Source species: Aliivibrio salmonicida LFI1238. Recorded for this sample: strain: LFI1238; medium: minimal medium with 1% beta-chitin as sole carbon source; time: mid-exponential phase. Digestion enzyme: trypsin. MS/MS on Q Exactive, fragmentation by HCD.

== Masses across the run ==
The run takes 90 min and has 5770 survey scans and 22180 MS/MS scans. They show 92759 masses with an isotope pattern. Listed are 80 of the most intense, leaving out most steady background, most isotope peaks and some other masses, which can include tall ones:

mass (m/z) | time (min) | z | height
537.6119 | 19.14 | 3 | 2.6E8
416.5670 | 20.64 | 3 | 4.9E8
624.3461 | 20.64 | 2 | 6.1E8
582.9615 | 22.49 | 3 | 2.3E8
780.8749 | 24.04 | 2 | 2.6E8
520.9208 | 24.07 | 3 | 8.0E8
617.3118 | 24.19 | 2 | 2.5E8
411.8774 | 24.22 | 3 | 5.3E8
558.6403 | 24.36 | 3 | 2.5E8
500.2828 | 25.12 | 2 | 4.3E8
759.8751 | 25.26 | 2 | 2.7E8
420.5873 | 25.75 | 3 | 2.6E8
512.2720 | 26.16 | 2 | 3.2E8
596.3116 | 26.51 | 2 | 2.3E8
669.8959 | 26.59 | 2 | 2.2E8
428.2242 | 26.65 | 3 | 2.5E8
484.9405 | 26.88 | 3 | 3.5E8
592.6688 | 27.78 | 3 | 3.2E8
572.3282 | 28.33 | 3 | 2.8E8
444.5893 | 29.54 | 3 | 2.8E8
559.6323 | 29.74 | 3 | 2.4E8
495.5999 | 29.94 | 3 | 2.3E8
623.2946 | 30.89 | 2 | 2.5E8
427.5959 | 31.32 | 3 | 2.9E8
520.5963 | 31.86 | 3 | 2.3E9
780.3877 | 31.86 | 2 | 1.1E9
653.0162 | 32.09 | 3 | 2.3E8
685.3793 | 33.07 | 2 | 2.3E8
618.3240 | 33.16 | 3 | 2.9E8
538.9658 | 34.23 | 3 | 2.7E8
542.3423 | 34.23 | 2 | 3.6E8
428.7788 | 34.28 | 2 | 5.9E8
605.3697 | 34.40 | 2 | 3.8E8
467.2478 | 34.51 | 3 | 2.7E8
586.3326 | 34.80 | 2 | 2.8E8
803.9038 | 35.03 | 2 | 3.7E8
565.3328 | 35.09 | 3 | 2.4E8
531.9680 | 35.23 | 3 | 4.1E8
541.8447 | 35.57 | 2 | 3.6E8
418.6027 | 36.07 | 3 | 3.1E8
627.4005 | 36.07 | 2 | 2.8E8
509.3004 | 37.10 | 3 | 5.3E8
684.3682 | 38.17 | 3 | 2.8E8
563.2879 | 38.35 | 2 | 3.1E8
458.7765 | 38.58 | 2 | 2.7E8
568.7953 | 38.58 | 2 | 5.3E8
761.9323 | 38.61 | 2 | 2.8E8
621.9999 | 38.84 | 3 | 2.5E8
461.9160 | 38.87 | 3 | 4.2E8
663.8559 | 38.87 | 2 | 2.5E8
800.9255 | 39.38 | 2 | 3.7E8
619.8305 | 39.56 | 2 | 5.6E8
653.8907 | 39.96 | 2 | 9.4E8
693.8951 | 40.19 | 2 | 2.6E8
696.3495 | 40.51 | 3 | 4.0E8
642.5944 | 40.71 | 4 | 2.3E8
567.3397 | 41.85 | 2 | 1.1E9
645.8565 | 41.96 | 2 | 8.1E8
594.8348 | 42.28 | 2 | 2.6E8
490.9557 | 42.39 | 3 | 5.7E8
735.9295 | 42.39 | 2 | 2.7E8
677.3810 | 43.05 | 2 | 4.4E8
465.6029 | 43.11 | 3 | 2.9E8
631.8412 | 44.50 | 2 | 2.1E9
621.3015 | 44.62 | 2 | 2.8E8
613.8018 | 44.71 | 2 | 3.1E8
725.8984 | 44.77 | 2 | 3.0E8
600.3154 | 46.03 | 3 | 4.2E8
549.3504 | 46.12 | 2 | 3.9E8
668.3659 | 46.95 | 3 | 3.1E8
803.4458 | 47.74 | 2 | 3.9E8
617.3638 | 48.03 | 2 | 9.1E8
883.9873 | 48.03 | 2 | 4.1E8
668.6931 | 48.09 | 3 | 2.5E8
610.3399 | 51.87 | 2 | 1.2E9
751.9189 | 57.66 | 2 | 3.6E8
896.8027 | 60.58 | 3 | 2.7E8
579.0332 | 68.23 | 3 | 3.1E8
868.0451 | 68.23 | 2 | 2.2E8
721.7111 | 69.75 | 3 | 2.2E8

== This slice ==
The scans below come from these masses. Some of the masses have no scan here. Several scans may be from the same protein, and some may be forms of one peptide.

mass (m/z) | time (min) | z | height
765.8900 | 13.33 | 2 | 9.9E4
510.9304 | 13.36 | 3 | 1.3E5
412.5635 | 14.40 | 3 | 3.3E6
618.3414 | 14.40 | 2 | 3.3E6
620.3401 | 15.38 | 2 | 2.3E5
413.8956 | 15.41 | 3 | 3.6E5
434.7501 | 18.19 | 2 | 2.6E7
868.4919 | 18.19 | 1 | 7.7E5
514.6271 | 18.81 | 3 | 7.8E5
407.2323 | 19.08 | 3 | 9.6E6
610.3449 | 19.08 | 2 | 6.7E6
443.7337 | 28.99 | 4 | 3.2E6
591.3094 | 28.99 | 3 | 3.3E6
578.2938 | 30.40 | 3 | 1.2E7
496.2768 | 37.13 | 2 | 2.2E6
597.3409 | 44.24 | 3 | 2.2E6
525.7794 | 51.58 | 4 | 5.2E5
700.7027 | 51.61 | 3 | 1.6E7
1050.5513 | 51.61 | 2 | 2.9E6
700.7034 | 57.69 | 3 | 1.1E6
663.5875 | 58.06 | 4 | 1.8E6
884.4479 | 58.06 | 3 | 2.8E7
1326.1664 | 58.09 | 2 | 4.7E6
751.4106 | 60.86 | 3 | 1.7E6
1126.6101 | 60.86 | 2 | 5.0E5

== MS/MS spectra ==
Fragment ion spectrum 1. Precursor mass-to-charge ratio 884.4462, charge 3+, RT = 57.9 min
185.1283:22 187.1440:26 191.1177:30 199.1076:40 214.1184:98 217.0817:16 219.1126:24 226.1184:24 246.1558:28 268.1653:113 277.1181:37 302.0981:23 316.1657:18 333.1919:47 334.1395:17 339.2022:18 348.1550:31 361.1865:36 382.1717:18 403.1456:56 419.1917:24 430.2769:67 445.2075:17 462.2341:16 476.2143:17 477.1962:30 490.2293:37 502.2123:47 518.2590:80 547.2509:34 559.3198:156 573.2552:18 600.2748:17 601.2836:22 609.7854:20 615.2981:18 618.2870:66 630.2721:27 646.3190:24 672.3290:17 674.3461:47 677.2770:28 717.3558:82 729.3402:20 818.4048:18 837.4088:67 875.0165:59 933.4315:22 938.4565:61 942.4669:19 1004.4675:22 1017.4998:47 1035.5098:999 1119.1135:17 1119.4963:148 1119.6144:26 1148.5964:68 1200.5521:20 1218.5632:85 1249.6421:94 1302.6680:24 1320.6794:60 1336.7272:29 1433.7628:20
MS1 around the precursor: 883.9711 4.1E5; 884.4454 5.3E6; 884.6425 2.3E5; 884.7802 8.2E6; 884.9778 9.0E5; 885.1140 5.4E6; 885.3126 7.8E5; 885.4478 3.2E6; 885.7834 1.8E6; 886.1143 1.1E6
Annotated peaks: y2 246.16; y4 430.28; y5 559.32; y6 674.35; y7 837.41; y8 938.46; y9 1035.51; y9(2+) 518.26; y10 1148.60; y11 1249.64; y12 1320.68; y13 1433.76; b3 214.12; b4 361.19; b5 490.23; b6 547.25; b7 618.29; b8 717.36; b9 818.40; b10 933.43; b11 1004.47; b12 1119.50; b13 1218.56; y9-H2O 1017.50; y12-H2O 1302.67; b7-H2O 600.27; b13-H2O 1200.55; a4 333.19; a5 462.23; int. LA 185.13; int. AF-CO 191.12; int. PT 199.11; int. TD 217.08; int. AF 219.11; int. FE 277.12; int. DAD 302.10; int. FEG 334.14; int. AFE 348.16; int. TDAD 403.15; int. AAFE 419.19; int. PTYD 477.20; int. PTYDEA 677.28
Hits: {"AAAFEGAVTDADVLATLPTYDEAIAR": "99%"}

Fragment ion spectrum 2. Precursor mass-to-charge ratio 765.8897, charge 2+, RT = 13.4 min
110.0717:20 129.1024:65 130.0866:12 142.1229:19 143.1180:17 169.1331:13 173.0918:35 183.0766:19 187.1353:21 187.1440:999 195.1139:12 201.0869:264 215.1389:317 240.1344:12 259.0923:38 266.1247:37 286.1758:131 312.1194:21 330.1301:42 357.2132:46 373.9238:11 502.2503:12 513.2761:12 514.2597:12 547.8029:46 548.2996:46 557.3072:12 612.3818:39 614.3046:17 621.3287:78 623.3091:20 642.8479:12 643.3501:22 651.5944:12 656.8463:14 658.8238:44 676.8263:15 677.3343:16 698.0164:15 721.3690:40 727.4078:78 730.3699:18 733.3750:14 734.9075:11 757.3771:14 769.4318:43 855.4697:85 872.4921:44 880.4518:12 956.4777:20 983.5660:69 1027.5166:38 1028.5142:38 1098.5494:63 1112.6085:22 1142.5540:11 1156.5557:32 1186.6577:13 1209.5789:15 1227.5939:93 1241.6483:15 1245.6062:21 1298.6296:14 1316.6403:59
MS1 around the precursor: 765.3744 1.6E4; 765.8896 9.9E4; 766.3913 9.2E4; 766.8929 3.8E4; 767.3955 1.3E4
Annotated peaks: y11 1245.61; y11(2+) 623.31; y12 1316.64; y12(2+) 658.82; b2 215.14; b3 286.18; b4 357.21; b6 612.38; b7 727.41; b8 855.47; b9 983.57; b10 1112.61; b11 1241.65; b11(2+) 621.33; b12(2+) 656.85; b13(2+) 721.37; y2-H2O 201.09; y10-H2O 1156.56; y11-H2O 1227.59; y11-H2O(2+) 614.30; y12-H2O 1298.63; b10-H2O(2+) 547.80; b10-NH3(2+) 548.30; a2 187.14; precursor-NH3(2+) 757.38; int. EE 259.09; int. EEA-H2O 312.12; int. EEA 330.13
Hits: {"TIAAVRDQKEEAEA": "99%"}

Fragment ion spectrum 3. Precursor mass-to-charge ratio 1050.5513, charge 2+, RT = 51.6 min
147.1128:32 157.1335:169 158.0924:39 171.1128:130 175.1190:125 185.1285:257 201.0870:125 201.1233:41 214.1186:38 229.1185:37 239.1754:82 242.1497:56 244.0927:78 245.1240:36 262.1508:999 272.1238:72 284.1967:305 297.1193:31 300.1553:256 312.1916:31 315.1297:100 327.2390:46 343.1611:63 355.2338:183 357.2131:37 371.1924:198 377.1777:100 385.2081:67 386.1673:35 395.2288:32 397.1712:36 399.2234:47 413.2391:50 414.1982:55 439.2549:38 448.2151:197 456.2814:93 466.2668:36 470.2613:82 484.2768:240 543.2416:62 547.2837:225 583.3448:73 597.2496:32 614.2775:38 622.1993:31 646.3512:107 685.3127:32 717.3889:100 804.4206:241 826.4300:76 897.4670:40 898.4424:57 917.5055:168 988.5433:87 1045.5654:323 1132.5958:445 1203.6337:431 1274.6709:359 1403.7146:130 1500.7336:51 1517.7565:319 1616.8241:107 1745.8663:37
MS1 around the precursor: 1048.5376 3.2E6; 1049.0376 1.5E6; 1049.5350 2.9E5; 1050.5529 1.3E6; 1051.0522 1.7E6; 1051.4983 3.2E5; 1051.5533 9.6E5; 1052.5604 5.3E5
Annotated peaks: y1 175.12; y2 262.15; y3 377.18; y4 448.22; y5 547.28; y6 646.35; y7 717.39; y8 804.42; y9 917.51; y10 988.54; y11 1045.57; y12 1132.60; y13 1203.63; y14 1274.67; y15 1403.71; y16 1517.76; y17 1616.82; y18 1745.87; b2 185.13; b3 284.20; b4 355.23; b5 484.28; b6 583.34; b8 826.43; b9 897.47; y1-NH3 158.09; y2-NH3 245.12; y16-NH3 1500.73; b5-H2O 466.27; a2 157.13; a4 327.24; a5 456.28; int. VA 171.11; int. AE 201.09; int. LS 201.12; int. VN 214.12; int. EV 229.12; int. GAL 242.15; int. NE 244.09; int. EAA 272.12; int. NEA-H2O 297.12; int. VAE 300.16; int. NEA 315.13; int. EVN 343.16; int. SAVV 357.21; int. VVAD 385.21; int. NEAA 386.17; int. VAEV 399.22; int. IVAE 413.24; int. AEVN 414.20
Hits: {"AIVAEVNEAASGALSAVVADSR": "99%"}

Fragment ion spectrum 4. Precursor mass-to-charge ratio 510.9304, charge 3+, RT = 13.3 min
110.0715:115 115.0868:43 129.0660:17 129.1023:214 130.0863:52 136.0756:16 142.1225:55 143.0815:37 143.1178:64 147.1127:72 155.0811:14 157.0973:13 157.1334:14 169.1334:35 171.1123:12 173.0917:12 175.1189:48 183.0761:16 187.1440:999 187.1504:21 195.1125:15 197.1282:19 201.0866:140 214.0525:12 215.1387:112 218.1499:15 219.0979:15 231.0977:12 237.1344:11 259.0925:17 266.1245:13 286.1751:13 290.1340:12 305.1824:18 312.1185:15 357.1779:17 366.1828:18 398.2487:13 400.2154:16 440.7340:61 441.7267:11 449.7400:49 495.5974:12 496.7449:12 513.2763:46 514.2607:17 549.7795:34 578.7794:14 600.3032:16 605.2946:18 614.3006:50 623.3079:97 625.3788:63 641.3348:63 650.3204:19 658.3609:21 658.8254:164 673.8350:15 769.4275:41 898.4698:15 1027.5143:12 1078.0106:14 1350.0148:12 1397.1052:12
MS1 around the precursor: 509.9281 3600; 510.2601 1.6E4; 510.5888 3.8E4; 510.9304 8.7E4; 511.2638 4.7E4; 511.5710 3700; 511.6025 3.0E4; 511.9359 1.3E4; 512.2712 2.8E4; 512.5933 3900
Same neutral mass as scan 2, at another charge and at about the same time. The peaks in common include that scan's b2, b3, y11(2+) and y12(2+).
Annotated peaks: y2 219.10; y3 290.13; y11(2+) 623.31; y12(2+) 658.83; b2 215.14; b3 286.18; y2-H2O 201.09; y10-H2O(2+) 578.78; y11-H2O(2+) 614.30; b2-H2O 197.13; a2 187.14; int. AA-CO 115.09; int. AA 143.08; int. AV-CO 143.12; int. AV 171.11; int. EE-CO 231.10; int. EE 259.09; int. AAVR 398.25
Hits: {"TIAAVRDQKEEAEA": "90%"}

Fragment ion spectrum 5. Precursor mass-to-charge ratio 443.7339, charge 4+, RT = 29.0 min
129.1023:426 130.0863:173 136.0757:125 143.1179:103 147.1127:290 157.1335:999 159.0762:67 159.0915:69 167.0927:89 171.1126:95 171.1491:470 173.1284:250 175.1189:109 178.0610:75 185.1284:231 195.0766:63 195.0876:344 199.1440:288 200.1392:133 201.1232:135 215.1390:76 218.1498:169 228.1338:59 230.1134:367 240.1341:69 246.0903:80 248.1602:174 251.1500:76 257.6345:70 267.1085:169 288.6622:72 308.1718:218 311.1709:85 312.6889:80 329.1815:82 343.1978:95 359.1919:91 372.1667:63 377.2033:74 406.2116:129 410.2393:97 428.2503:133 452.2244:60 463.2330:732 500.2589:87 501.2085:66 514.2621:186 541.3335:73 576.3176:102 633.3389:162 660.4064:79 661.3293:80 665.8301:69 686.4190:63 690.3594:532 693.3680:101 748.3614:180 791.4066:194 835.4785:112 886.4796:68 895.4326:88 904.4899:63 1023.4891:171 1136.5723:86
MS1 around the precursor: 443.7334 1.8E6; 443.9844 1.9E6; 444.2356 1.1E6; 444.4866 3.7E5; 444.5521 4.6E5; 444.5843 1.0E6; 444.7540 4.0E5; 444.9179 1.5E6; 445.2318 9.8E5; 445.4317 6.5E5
Annotated peaks: y1 147.11; y2 248.16; y3 377.20; y4 514.26; y4(2+) 257.63; y5 661.33; y6 748.36; y7 895.43; y9 1023.49; y10 1136.57; y12(2+) 665.83; b2 185.13; b4 329.18; y1-H2O 129.10; y1-NH3 130.09; y3-H2O 359.19; b4-H2O 311.17; a2 157.13; int. IGH 308.17; int. SFH 372.17; int. SFHE 501.21
Hits: {"ALGSIGHLGAFSFHETK": "99%"}

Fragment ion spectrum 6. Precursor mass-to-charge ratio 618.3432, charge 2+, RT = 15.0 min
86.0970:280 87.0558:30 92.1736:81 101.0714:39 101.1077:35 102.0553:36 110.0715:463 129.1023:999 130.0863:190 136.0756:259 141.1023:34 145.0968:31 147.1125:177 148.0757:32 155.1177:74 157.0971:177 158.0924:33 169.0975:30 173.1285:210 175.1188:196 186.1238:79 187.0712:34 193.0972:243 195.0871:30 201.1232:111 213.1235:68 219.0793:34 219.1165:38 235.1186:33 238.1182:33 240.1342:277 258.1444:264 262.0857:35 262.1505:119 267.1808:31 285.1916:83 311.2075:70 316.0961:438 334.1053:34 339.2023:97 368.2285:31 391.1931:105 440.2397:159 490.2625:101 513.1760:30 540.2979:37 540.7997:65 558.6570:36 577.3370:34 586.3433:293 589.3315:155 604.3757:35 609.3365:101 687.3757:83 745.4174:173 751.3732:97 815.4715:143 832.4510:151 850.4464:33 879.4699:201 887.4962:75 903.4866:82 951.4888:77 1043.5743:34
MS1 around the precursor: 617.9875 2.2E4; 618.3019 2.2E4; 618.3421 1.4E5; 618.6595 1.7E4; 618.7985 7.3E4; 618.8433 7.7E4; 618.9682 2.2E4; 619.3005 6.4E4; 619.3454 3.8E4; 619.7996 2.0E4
Annotated peaks: y1 147.11; y5 604.38; y8 879.47; y8(2+) 440.24; y10(2+) 540.30; b2 157.10; b3 258.14; y1-NH3 130.09; y8-CH4SO 815.47; b3-H2O 240.13; b4-H2O 339.20; a2 129.10; precursor-CH4SO(2+) 586.34; precursor-H2O(2+) 609.34; imm L/I 86.10; imm K 101.11
Hits: {"GVTVGAM[Oxidation]TSLRK": "90%"}

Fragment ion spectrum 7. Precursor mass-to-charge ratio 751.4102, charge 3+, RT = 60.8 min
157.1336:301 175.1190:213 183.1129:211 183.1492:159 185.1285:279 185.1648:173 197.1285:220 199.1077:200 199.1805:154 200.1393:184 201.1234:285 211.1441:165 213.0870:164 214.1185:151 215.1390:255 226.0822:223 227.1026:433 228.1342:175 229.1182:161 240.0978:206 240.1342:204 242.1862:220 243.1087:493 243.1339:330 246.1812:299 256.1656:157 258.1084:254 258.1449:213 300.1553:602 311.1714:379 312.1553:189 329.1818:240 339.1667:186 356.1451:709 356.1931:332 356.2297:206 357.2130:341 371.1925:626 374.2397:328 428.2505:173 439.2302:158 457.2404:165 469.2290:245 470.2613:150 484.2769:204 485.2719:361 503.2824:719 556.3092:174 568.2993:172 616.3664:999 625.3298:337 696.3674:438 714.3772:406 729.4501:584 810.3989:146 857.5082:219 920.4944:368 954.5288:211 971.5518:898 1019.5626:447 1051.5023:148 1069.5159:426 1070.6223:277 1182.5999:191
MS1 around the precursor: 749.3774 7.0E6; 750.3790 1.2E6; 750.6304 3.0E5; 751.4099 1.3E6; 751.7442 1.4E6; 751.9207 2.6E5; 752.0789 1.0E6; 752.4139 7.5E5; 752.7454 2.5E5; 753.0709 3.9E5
Annotated peaks: y2 246.18; y3 374.24; y4 503.28; y5 616.37; y6 729.45; y7 857.51; y8 971.55; y9 1070.62; b3 256.17; b4 357.21; b5 428.25; b6 485.27; b7 556.31; b9 714.38; b12 1069.52; b13 1182.60; y3-H2O 356.23; y8-NH3 954.53; b8-H2O 625.33; b9-H2O 696.37; b12-H2O 1051.50; int. VT-H2O 183.11; int. PE-CO 199.11; int. QV-CO 200.14; int. VT 201.12; int. VN 214.12; int. EL-CO 215.14; int. PE 227.10; int. QV 228.13; int. EQ-H2O 240.10; int. GVT-H2O 240.13; int. NQ 243.11; int. EL 243.13; int. EQ 258.11; int. GVT 258.14; int. GVTA 329.18; int. PEE 356.15; int. NQI 356.19; int. IEQ 371.19; int. PEEL 469.23; int. IEQV 470.26; int. QIIE 484.28; int. PEELV 568.30
Hits: {"VGVTAGASAPEELVNQIIEQVK": "99%"}

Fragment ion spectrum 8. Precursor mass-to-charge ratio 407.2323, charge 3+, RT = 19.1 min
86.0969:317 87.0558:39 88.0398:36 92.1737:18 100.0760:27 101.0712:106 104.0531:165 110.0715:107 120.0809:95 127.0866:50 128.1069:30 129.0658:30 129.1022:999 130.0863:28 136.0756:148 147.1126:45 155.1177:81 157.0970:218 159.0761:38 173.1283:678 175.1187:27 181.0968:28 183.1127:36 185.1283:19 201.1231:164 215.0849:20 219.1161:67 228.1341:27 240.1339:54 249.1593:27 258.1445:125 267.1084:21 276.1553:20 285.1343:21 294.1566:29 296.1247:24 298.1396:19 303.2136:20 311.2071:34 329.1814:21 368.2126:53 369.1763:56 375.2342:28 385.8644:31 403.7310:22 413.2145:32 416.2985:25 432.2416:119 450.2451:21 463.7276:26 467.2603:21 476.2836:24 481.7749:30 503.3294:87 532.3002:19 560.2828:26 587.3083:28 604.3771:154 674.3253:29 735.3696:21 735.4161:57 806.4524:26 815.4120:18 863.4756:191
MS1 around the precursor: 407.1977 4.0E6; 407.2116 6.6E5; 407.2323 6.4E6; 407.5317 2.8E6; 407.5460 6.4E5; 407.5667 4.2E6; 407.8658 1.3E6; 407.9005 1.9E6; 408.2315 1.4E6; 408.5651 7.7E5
Relative to scan 6, this peptide measures about 16.00 Da lighter. The peaks in common include that scan's b2, b3, y1 and y5. Shifted by that mass, divided by the ion's charge: that scan's y8 to 863.48, y8(2+) to 432.24, y10(2+) to 532.30.
Annotated peaks: y1 147.11; y2 303.21; y3 416.30; y4 503.33; y5 604.38; y6 735.42; y6(2+) 368.21; y7 806.45; y7(2+) 403.73; y8 863.48; y8(2+) 432.24; y9(2+) 481.77; y10(2+) 532.30; b2 157.10; b3 258.14; y1-NH3 130.09; b3-H2O 240.13; b6-H2O 467.26; a2 129.10; int. GA-CO 101.07; int. GA 129.07; int. VT-CO 173.13; int. VT-H2O 183.11; int. VT 201.12; int. VGA 228.13; int. TVGA 329.18; imm L/I 86.10; imm M 104.05
Hits: {"GVTVGAMTSLRK": "99%"}

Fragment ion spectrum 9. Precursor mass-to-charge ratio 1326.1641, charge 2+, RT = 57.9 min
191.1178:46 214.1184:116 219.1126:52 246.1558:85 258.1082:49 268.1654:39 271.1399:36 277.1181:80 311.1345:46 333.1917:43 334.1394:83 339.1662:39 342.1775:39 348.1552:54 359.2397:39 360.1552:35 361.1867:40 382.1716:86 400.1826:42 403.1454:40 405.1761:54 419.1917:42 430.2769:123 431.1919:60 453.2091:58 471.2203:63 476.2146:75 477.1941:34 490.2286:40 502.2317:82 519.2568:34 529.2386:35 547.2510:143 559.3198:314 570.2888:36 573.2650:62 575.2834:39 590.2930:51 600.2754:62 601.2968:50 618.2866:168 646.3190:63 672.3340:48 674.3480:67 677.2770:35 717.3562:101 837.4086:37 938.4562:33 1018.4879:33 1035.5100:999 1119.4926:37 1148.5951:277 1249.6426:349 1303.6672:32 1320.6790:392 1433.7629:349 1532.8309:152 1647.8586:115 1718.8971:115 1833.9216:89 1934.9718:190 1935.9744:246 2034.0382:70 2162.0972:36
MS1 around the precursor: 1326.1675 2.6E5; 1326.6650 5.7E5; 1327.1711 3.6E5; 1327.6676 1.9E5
Same neutral mass as scan 1, at another charge and at about the same time. Shared peaks include scan 1's y6, y7, y8, y9, y10, y11, y12 and y13.
Annotated peaks: y2 246.16; y3 359.24; y4 430.28; y5 559.32; y6 674.35; y7 837.41; y8 938.46; y9 1035.51; y10 1148.60; y11 1249.64; y12 1320.68; y13 1433.76; y14 1532.83; y15 1647.86; y16 1718.90; y17 1833.92; y18 1934.97; y19 2034.04; y21 2162.10; b3 214.12; b4 361.19; b5 490.23; b6 547.25; b7 618.29; b8 717.36; b12 1119.49; y9-NH3 1018.49; b6-H2O 529.24; b7-H2O 600.28; a4 333.19; a6 519.26; a7 590.29; int. AF-CO 191.12; int. AF 219.11; int. EGA 258.11; int. FE 277.12; int. FEG 334.14; int. AFE 348.16; int. TDAD 403.15; int. AFEG 405.18; int. AAFE 419.19; int. PTYD 477.19; int. PTYDEA 677.28; y18+i 1935.97
Hits: {"AAAFEGAVTDADVLATLPTYDEAIAR": "99%"}

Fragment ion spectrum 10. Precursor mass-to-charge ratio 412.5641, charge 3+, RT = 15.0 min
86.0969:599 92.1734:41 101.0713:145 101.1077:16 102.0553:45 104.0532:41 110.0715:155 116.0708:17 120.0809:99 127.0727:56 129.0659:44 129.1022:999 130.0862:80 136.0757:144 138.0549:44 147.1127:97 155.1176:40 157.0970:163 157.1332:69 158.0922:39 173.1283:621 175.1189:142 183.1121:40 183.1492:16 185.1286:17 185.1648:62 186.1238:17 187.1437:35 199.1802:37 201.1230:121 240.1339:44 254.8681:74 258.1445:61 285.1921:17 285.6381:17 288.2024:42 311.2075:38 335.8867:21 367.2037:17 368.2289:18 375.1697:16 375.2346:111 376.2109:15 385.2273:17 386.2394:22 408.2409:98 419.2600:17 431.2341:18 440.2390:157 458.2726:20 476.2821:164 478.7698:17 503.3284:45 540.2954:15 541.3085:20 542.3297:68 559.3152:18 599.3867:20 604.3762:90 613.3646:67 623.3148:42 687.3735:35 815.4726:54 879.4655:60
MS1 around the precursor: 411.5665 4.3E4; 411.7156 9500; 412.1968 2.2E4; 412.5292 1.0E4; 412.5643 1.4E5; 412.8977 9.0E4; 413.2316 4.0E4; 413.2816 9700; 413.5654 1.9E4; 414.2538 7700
Same neutral mass as scan 6, at another charge and at about the same time. The peaks in common include scan 6's b2, b3, y1, y5, y8, y8(2+) and y10(2+).
Annotated peaks: y1 147.11; y4 503.33; y5 604.38; y6(2+) 376.21; y8 879.47; y8(2+) 440.24; y10(2+) 540.30; b2 157.10; b3 258.14; y1-NH3 130.09; y6-H2O(2+) 367.20; y8-CH4SO 815.47; y8-CH4SO(2+) 408.24; y8-H2O(2+) 431.23; b3-H2O 240.13; a2 129.10; int. GA-CO 101.07; int. GA 129.07; int. VT-CO 173.13; int. VT-H2O 183.11; int. VT 201.12; int. VGAM[Oxidation] 375.17; int. TSLR 458.27; imm L/I 86.10; imm K 101.11; imm M 104.05
Hits: {"GVTVGAM[Oxidation]TSLRK": "99%"}

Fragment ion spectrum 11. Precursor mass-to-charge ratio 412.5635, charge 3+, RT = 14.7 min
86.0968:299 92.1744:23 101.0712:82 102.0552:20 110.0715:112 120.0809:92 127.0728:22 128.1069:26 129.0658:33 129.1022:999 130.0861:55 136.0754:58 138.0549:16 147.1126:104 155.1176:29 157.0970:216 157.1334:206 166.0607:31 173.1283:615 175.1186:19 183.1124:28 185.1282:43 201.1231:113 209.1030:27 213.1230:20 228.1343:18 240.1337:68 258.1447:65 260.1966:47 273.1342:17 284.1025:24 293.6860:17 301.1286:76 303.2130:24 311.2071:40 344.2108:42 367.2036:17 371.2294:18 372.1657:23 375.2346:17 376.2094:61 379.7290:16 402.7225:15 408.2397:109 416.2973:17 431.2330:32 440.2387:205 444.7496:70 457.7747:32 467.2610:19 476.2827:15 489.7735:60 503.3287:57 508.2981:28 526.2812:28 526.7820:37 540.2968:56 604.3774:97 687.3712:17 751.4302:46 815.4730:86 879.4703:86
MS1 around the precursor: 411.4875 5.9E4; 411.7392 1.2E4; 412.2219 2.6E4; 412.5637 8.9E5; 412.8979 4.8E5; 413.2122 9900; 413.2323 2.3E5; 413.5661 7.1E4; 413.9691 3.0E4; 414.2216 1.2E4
The same precursor as scan 10 and at about the same time. Recurring here: scan 10's b3, y1, y4, y5, y6(2+), y8, y8(2+) and y10(2+).
Annotated peaks: y1 147.11; y2 303.21; y3 416.30; y4 503.33; y5 604.38; y6(2+) 376.21; y8 879.47; y8(2+) 440.24; y9(2+) 489.77; y10(2+) 540.30; b2 157.10; b3 258.14; y1-NH3 130.09; y5-H2O(2+) 293.69; y6-CH4SO(2+) 344.21; y6-H2O(2+) 367.20; y7-H2O(2+) 402.72; y8-CH4SO 815.47; y8-CH4SO(2+) 408.24; y8-H2O(2+) 431.23; y9-CH4SO(2+) 457.77; y10-CH4SO(2+) 508.30; b3-H2O 240.13; b6-H2O 467.26; a2 129.10; int. GA-CO 101.07; int. GA 129.07; int. VT-CO 173.13; int. VT-H2O 183.11; int. VT 201.12; int. VGA 228.13; imm L/I 86.10
Hits: {"GVTVGAM[Oxidation]TSLRK": "99%"}

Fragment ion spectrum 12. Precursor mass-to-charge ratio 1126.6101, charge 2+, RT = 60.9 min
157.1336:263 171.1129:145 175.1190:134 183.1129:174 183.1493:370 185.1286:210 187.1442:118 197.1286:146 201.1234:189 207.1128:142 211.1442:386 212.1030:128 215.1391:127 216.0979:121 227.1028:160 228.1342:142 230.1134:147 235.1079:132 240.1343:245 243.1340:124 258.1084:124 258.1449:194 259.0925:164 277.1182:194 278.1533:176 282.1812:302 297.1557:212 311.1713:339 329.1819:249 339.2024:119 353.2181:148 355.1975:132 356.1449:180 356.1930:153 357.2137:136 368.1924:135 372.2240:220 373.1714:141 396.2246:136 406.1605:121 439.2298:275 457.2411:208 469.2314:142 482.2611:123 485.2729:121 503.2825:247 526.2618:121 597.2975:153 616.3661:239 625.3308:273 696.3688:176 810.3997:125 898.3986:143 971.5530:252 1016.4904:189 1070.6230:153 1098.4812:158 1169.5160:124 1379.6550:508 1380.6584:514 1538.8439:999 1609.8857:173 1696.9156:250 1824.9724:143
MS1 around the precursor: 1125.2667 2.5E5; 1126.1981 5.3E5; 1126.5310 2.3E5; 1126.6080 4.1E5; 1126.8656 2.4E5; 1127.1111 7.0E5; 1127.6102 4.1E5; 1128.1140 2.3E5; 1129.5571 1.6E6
The same neutral mass as scan 7, at another charge and at about the same time. Shared peaks include that scan's b4, b6, y4, y5, y8 and y9.
Annotated peaks: y4 503.28; y5 616.37; y8 971.55; y9 1070.62; y13 1538.84; y14 1609.89; y15 1696.92; y17 1824.97; b4 357.21; b6 485.27; b4-H2O 339.20; b8-H2O 625.33; b9-H2O 696.37; int. TAG-H2O 212.10; int. GAS 216.10; int. TAG 230.11; int. GVT-H2O 240.13; int. GVT 258.14; int. GVTA 329.18; int. PEE 356.14; int. NQI 356.19; int. PEEL 469.23
Hits: {"VGVTAGASAPEELVNQIIEQVK": "85%"}

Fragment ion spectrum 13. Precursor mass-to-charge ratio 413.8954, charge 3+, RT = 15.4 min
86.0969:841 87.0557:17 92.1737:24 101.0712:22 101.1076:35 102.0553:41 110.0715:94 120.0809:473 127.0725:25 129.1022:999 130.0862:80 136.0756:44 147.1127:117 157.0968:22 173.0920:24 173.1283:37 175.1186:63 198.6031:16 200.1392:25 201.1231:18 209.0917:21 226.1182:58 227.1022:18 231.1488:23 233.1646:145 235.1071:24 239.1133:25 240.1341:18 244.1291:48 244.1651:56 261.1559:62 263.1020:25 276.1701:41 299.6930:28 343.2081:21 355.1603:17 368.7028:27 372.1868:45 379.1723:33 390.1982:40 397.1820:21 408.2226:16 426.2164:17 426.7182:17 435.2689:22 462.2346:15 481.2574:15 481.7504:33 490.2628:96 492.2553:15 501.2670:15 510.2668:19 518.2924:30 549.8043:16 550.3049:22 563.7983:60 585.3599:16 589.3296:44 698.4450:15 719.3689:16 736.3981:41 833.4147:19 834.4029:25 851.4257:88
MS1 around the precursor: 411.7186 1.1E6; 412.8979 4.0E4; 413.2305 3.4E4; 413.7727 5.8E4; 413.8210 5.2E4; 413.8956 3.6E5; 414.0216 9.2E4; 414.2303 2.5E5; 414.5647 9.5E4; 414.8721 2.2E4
Annotated peaks: y1 147.11; y3 390.20; y4 518.29; y5 589.33; y6 736.40; y6(2+) 368.70; y7 851.43; y7(2+) 426.22; y9(2+) 563.80; b8(2+) 490.26; y1-H2O 129.10; y1-NH3 130.09; y2-NH3 244.13; y3-H2O 372.19; y4-NH3 501.27; y6-NH3 719.37; y7-H2O 833.41; y7-NH3 834.40; b8-H2O(2+) 481.26; b8-NH3(2+) 481.75; a2 233.16; precursor-NH3(3+) 408.22; int. AK 200.14; int. DF-CO 235.11; int. DF 263.10; int. FK 276.17; int. KDFA 462.23; imm L/I 86.10; imm N 87.06; imm K 101.11; imm E 102.06; imm F 120.08; y7(2+)+i 426.72
Hits: {"LFKDFAKENK": "99%"}

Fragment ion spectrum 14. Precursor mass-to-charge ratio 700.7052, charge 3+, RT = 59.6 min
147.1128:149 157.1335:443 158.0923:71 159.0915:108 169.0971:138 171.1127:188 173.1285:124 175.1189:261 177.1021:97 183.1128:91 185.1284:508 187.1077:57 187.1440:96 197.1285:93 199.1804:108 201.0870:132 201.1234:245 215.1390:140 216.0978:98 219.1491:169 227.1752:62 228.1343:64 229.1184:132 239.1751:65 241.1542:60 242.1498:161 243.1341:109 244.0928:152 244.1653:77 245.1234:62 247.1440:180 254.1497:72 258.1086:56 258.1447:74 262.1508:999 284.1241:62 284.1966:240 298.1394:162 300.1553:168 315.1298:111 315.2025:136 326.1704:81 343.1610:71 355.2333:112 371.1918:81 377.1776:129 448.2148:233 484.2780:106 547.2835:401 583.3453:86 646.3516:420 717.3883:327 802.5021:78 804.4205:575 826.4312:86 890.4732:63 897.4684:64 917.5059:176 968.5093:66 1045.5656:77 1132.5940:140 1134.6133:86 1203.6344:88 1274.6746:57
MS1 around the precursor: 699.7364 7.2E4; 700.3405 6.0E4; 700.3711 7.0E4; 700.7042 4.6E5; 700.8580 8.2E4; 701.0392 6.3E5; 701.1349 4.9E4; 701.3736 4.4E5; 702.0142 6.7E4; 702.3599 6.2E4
The same neutral mass as scan 3, at another charge, but 8 min later. The peaks in common include that scan's y6, y7, y8, y9, y11, y12, y13 and y14.
Annotated peaks: y1 175.12; y2 262.15; y3 377.18; y4 448.21; y5 547.28; y6 646.35; y7 717.39; y8 804.42; y9 917.51; y11 1045.57; y12 1132.59; y13 1203.63; y14 1274.67; b2 185.13; b3 284.20; b4 355.23; b5 484.28; b6 583.35; b8 826.43; b9 897.47; b10 968.51; y1-NH3 158.09; y2-NH3 245.12; y4-NH3(2+) 216.10; a2 157.13; int. VA 171.11; int. LS-CO 173.13; int. LS-H2O 183.11; int. AE 201.09; int. LS 201.12; int. EV 229.12; int. GAL 242.15; int. NE 244.09; int. SAV 258.14; int. VAE 300.16; int. NEA 315.13; int. EVN 343.16
Hits: {"AIVAEVNEAASGALSAVVADSR": "99%"}

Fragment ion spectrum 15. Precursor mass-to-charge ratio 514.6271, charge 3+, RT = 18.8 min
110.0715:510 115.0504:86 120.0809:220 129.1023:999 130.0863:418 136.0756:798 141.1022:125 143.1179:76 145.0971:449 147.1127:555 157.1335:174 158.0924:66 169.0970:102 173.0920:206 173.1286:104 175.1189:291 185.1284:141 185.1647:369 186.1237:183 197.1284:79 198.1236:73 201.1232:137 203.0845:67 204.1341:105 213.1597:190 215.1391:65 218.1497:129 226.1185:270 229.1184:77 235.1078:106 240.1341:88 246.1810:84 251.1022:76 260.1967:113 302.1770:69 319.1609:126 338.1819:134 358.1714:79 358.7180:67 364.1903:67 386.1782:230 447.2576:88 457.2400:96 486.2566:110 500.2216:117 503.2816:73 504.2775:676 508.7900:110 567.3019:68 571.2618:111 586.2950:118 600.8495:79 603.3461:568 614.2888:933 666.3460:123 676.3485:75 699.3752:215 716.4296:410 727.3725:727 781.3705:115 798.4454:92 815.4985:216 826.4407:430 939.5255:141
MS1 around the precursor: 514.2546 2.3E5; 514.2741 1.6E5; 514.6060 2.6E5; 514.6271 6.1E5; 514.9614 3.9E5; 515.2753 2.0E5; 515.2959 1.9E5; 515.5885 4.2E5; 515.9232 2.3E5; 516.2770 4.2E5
Annotated peaks: no ion series assigned
Hits: no peptide assigned

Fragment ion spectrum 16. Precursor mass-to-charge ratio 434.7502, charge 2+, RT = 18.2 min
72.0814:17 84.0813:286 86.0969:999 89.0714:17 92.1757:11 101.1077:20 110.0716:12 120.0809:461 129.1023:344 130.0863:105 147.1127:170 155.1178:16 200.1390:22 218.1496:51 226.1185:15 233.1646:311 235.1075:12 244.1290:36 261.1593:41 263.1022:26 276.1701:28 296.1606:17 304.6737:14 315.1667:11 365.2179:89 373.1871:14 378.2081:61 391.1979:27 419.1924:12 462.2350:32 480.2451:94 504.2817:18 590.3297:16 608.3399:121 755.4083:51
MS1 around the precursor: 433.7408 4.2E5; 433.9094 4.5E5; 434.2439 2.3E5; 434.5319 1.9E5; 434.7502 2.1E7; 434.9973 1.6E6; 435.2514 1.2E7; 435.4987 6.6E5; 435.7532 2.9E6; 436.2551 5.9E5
Against scan 13, the neutral mass is about 371.18 Da lighter. Shared peaks include scan 13's y1. Moved by the same mass, divided by the ion's charge: scan 13's y5 to 218.15 (y2 here), y6 to 365.22 (y3 here), y7 to 480.25 (y4 here), y9(2+) to 378.21 (y6(2+) here).
Annotated peaks: y1 147.11; y2 218.15; y3 365.22; y4 480.25; y5 608.34; y5(2+) 304.67; y6 755.41; y6(2+) 378.21; b2 261.16; b4 504.28; y1-H2O 129.10; y1-NH3 130.09; y2-H2O 200.14; y4-H2O 462.24; y5-H2O 590.33; y5-NH3(2+) 296.16; b4-NH3(2+) 244.13; a2 233.16; int. DF-CO 235.11; int. DF 263.10; int. FK 276.17; int. FKD 391.20; imm K-NH3 84.08; imm L/I 86.10; imm K 101.11; imm F 120.08
Hits: {"LFKDFAK": "99%"}

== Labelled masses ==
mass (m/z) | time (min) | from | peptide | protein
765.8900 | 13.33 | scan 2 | TIAAVRDQKEEAEA | rplJ
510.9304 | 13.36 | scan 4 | TIAAVRDQKEEAEA | rplJ
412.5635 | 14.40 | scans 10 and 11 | GVTVGAM[Oxidation]TSLRK | rplJ
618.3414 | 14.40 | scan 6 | GVTVGAM[Oxidation]TSLRK | rplJ
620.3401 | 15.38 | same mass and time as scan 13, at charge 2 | LFKDFAKENK | rplJ
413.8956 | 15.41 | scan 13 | LFKDFAKENK | rplJ
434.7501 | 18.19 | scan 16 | LFKDFAK | rplJ
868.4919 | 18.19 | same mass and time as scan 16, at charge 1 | LFKDFAK | rplJ
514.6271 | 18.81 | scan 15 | no label | -
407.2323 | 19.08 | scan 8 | GVTVGAMTSLRK | rplJ
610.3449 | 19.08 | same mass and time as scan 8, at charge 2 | GVTVGAMTSLRK | rplJ
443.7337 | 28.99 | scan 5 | ALGSIGHLGAFSFHETK | rffA
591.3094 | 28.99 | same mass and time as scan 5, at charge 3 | ALGSIGHLGAFSFHETK | rffA
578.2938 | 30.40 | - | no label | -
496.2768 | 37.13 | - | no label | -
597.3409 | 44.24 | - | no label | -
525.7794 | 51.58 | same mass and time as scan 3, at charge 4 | AIVAEVNEAASGALSAVVADSR | rplJ
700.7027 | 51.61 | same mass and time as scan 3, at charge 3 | AIVAEVNEAASGALSAVVADSR | rplJ
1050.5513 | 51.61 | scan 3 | AIVAEVNEAASGALSAVVADSR | rplJ
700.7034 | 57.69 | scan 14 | AIVAEVNEAASGALSAVVADSR | rplJ
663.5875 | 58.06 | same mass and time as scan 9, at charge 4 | AAAFEGAVTDADVLATLPTYDEAIAR | rplJ
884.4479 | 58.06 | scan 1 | AAAFEGAVTDADVLATLPTYDEAIAR | rplJ
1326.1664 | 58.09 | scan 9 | AAAFEGAVTDADVLATLPTYDEAIAR | rplJ
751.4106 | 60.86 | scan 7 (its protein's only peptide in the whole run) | VGVTAGASAPEELVNQIIEQVK | ispH (rests on one peptide)
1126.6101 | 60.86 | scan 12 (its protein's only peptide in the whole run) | VGVTAGASAPEELVNQIIEQVK | ispH (rests on one peptide)

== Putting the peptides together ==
- Scans 1, 2, 3, 4, 6, 8, 9, 10, 11, 13, 14 and 16: 6 peptides of Large ribosomal subunit protein uL10 (rplJ, B6ENR5). These scans cover residues 10-43, 95-104, 110-135 and 151-164 of its 164 residues.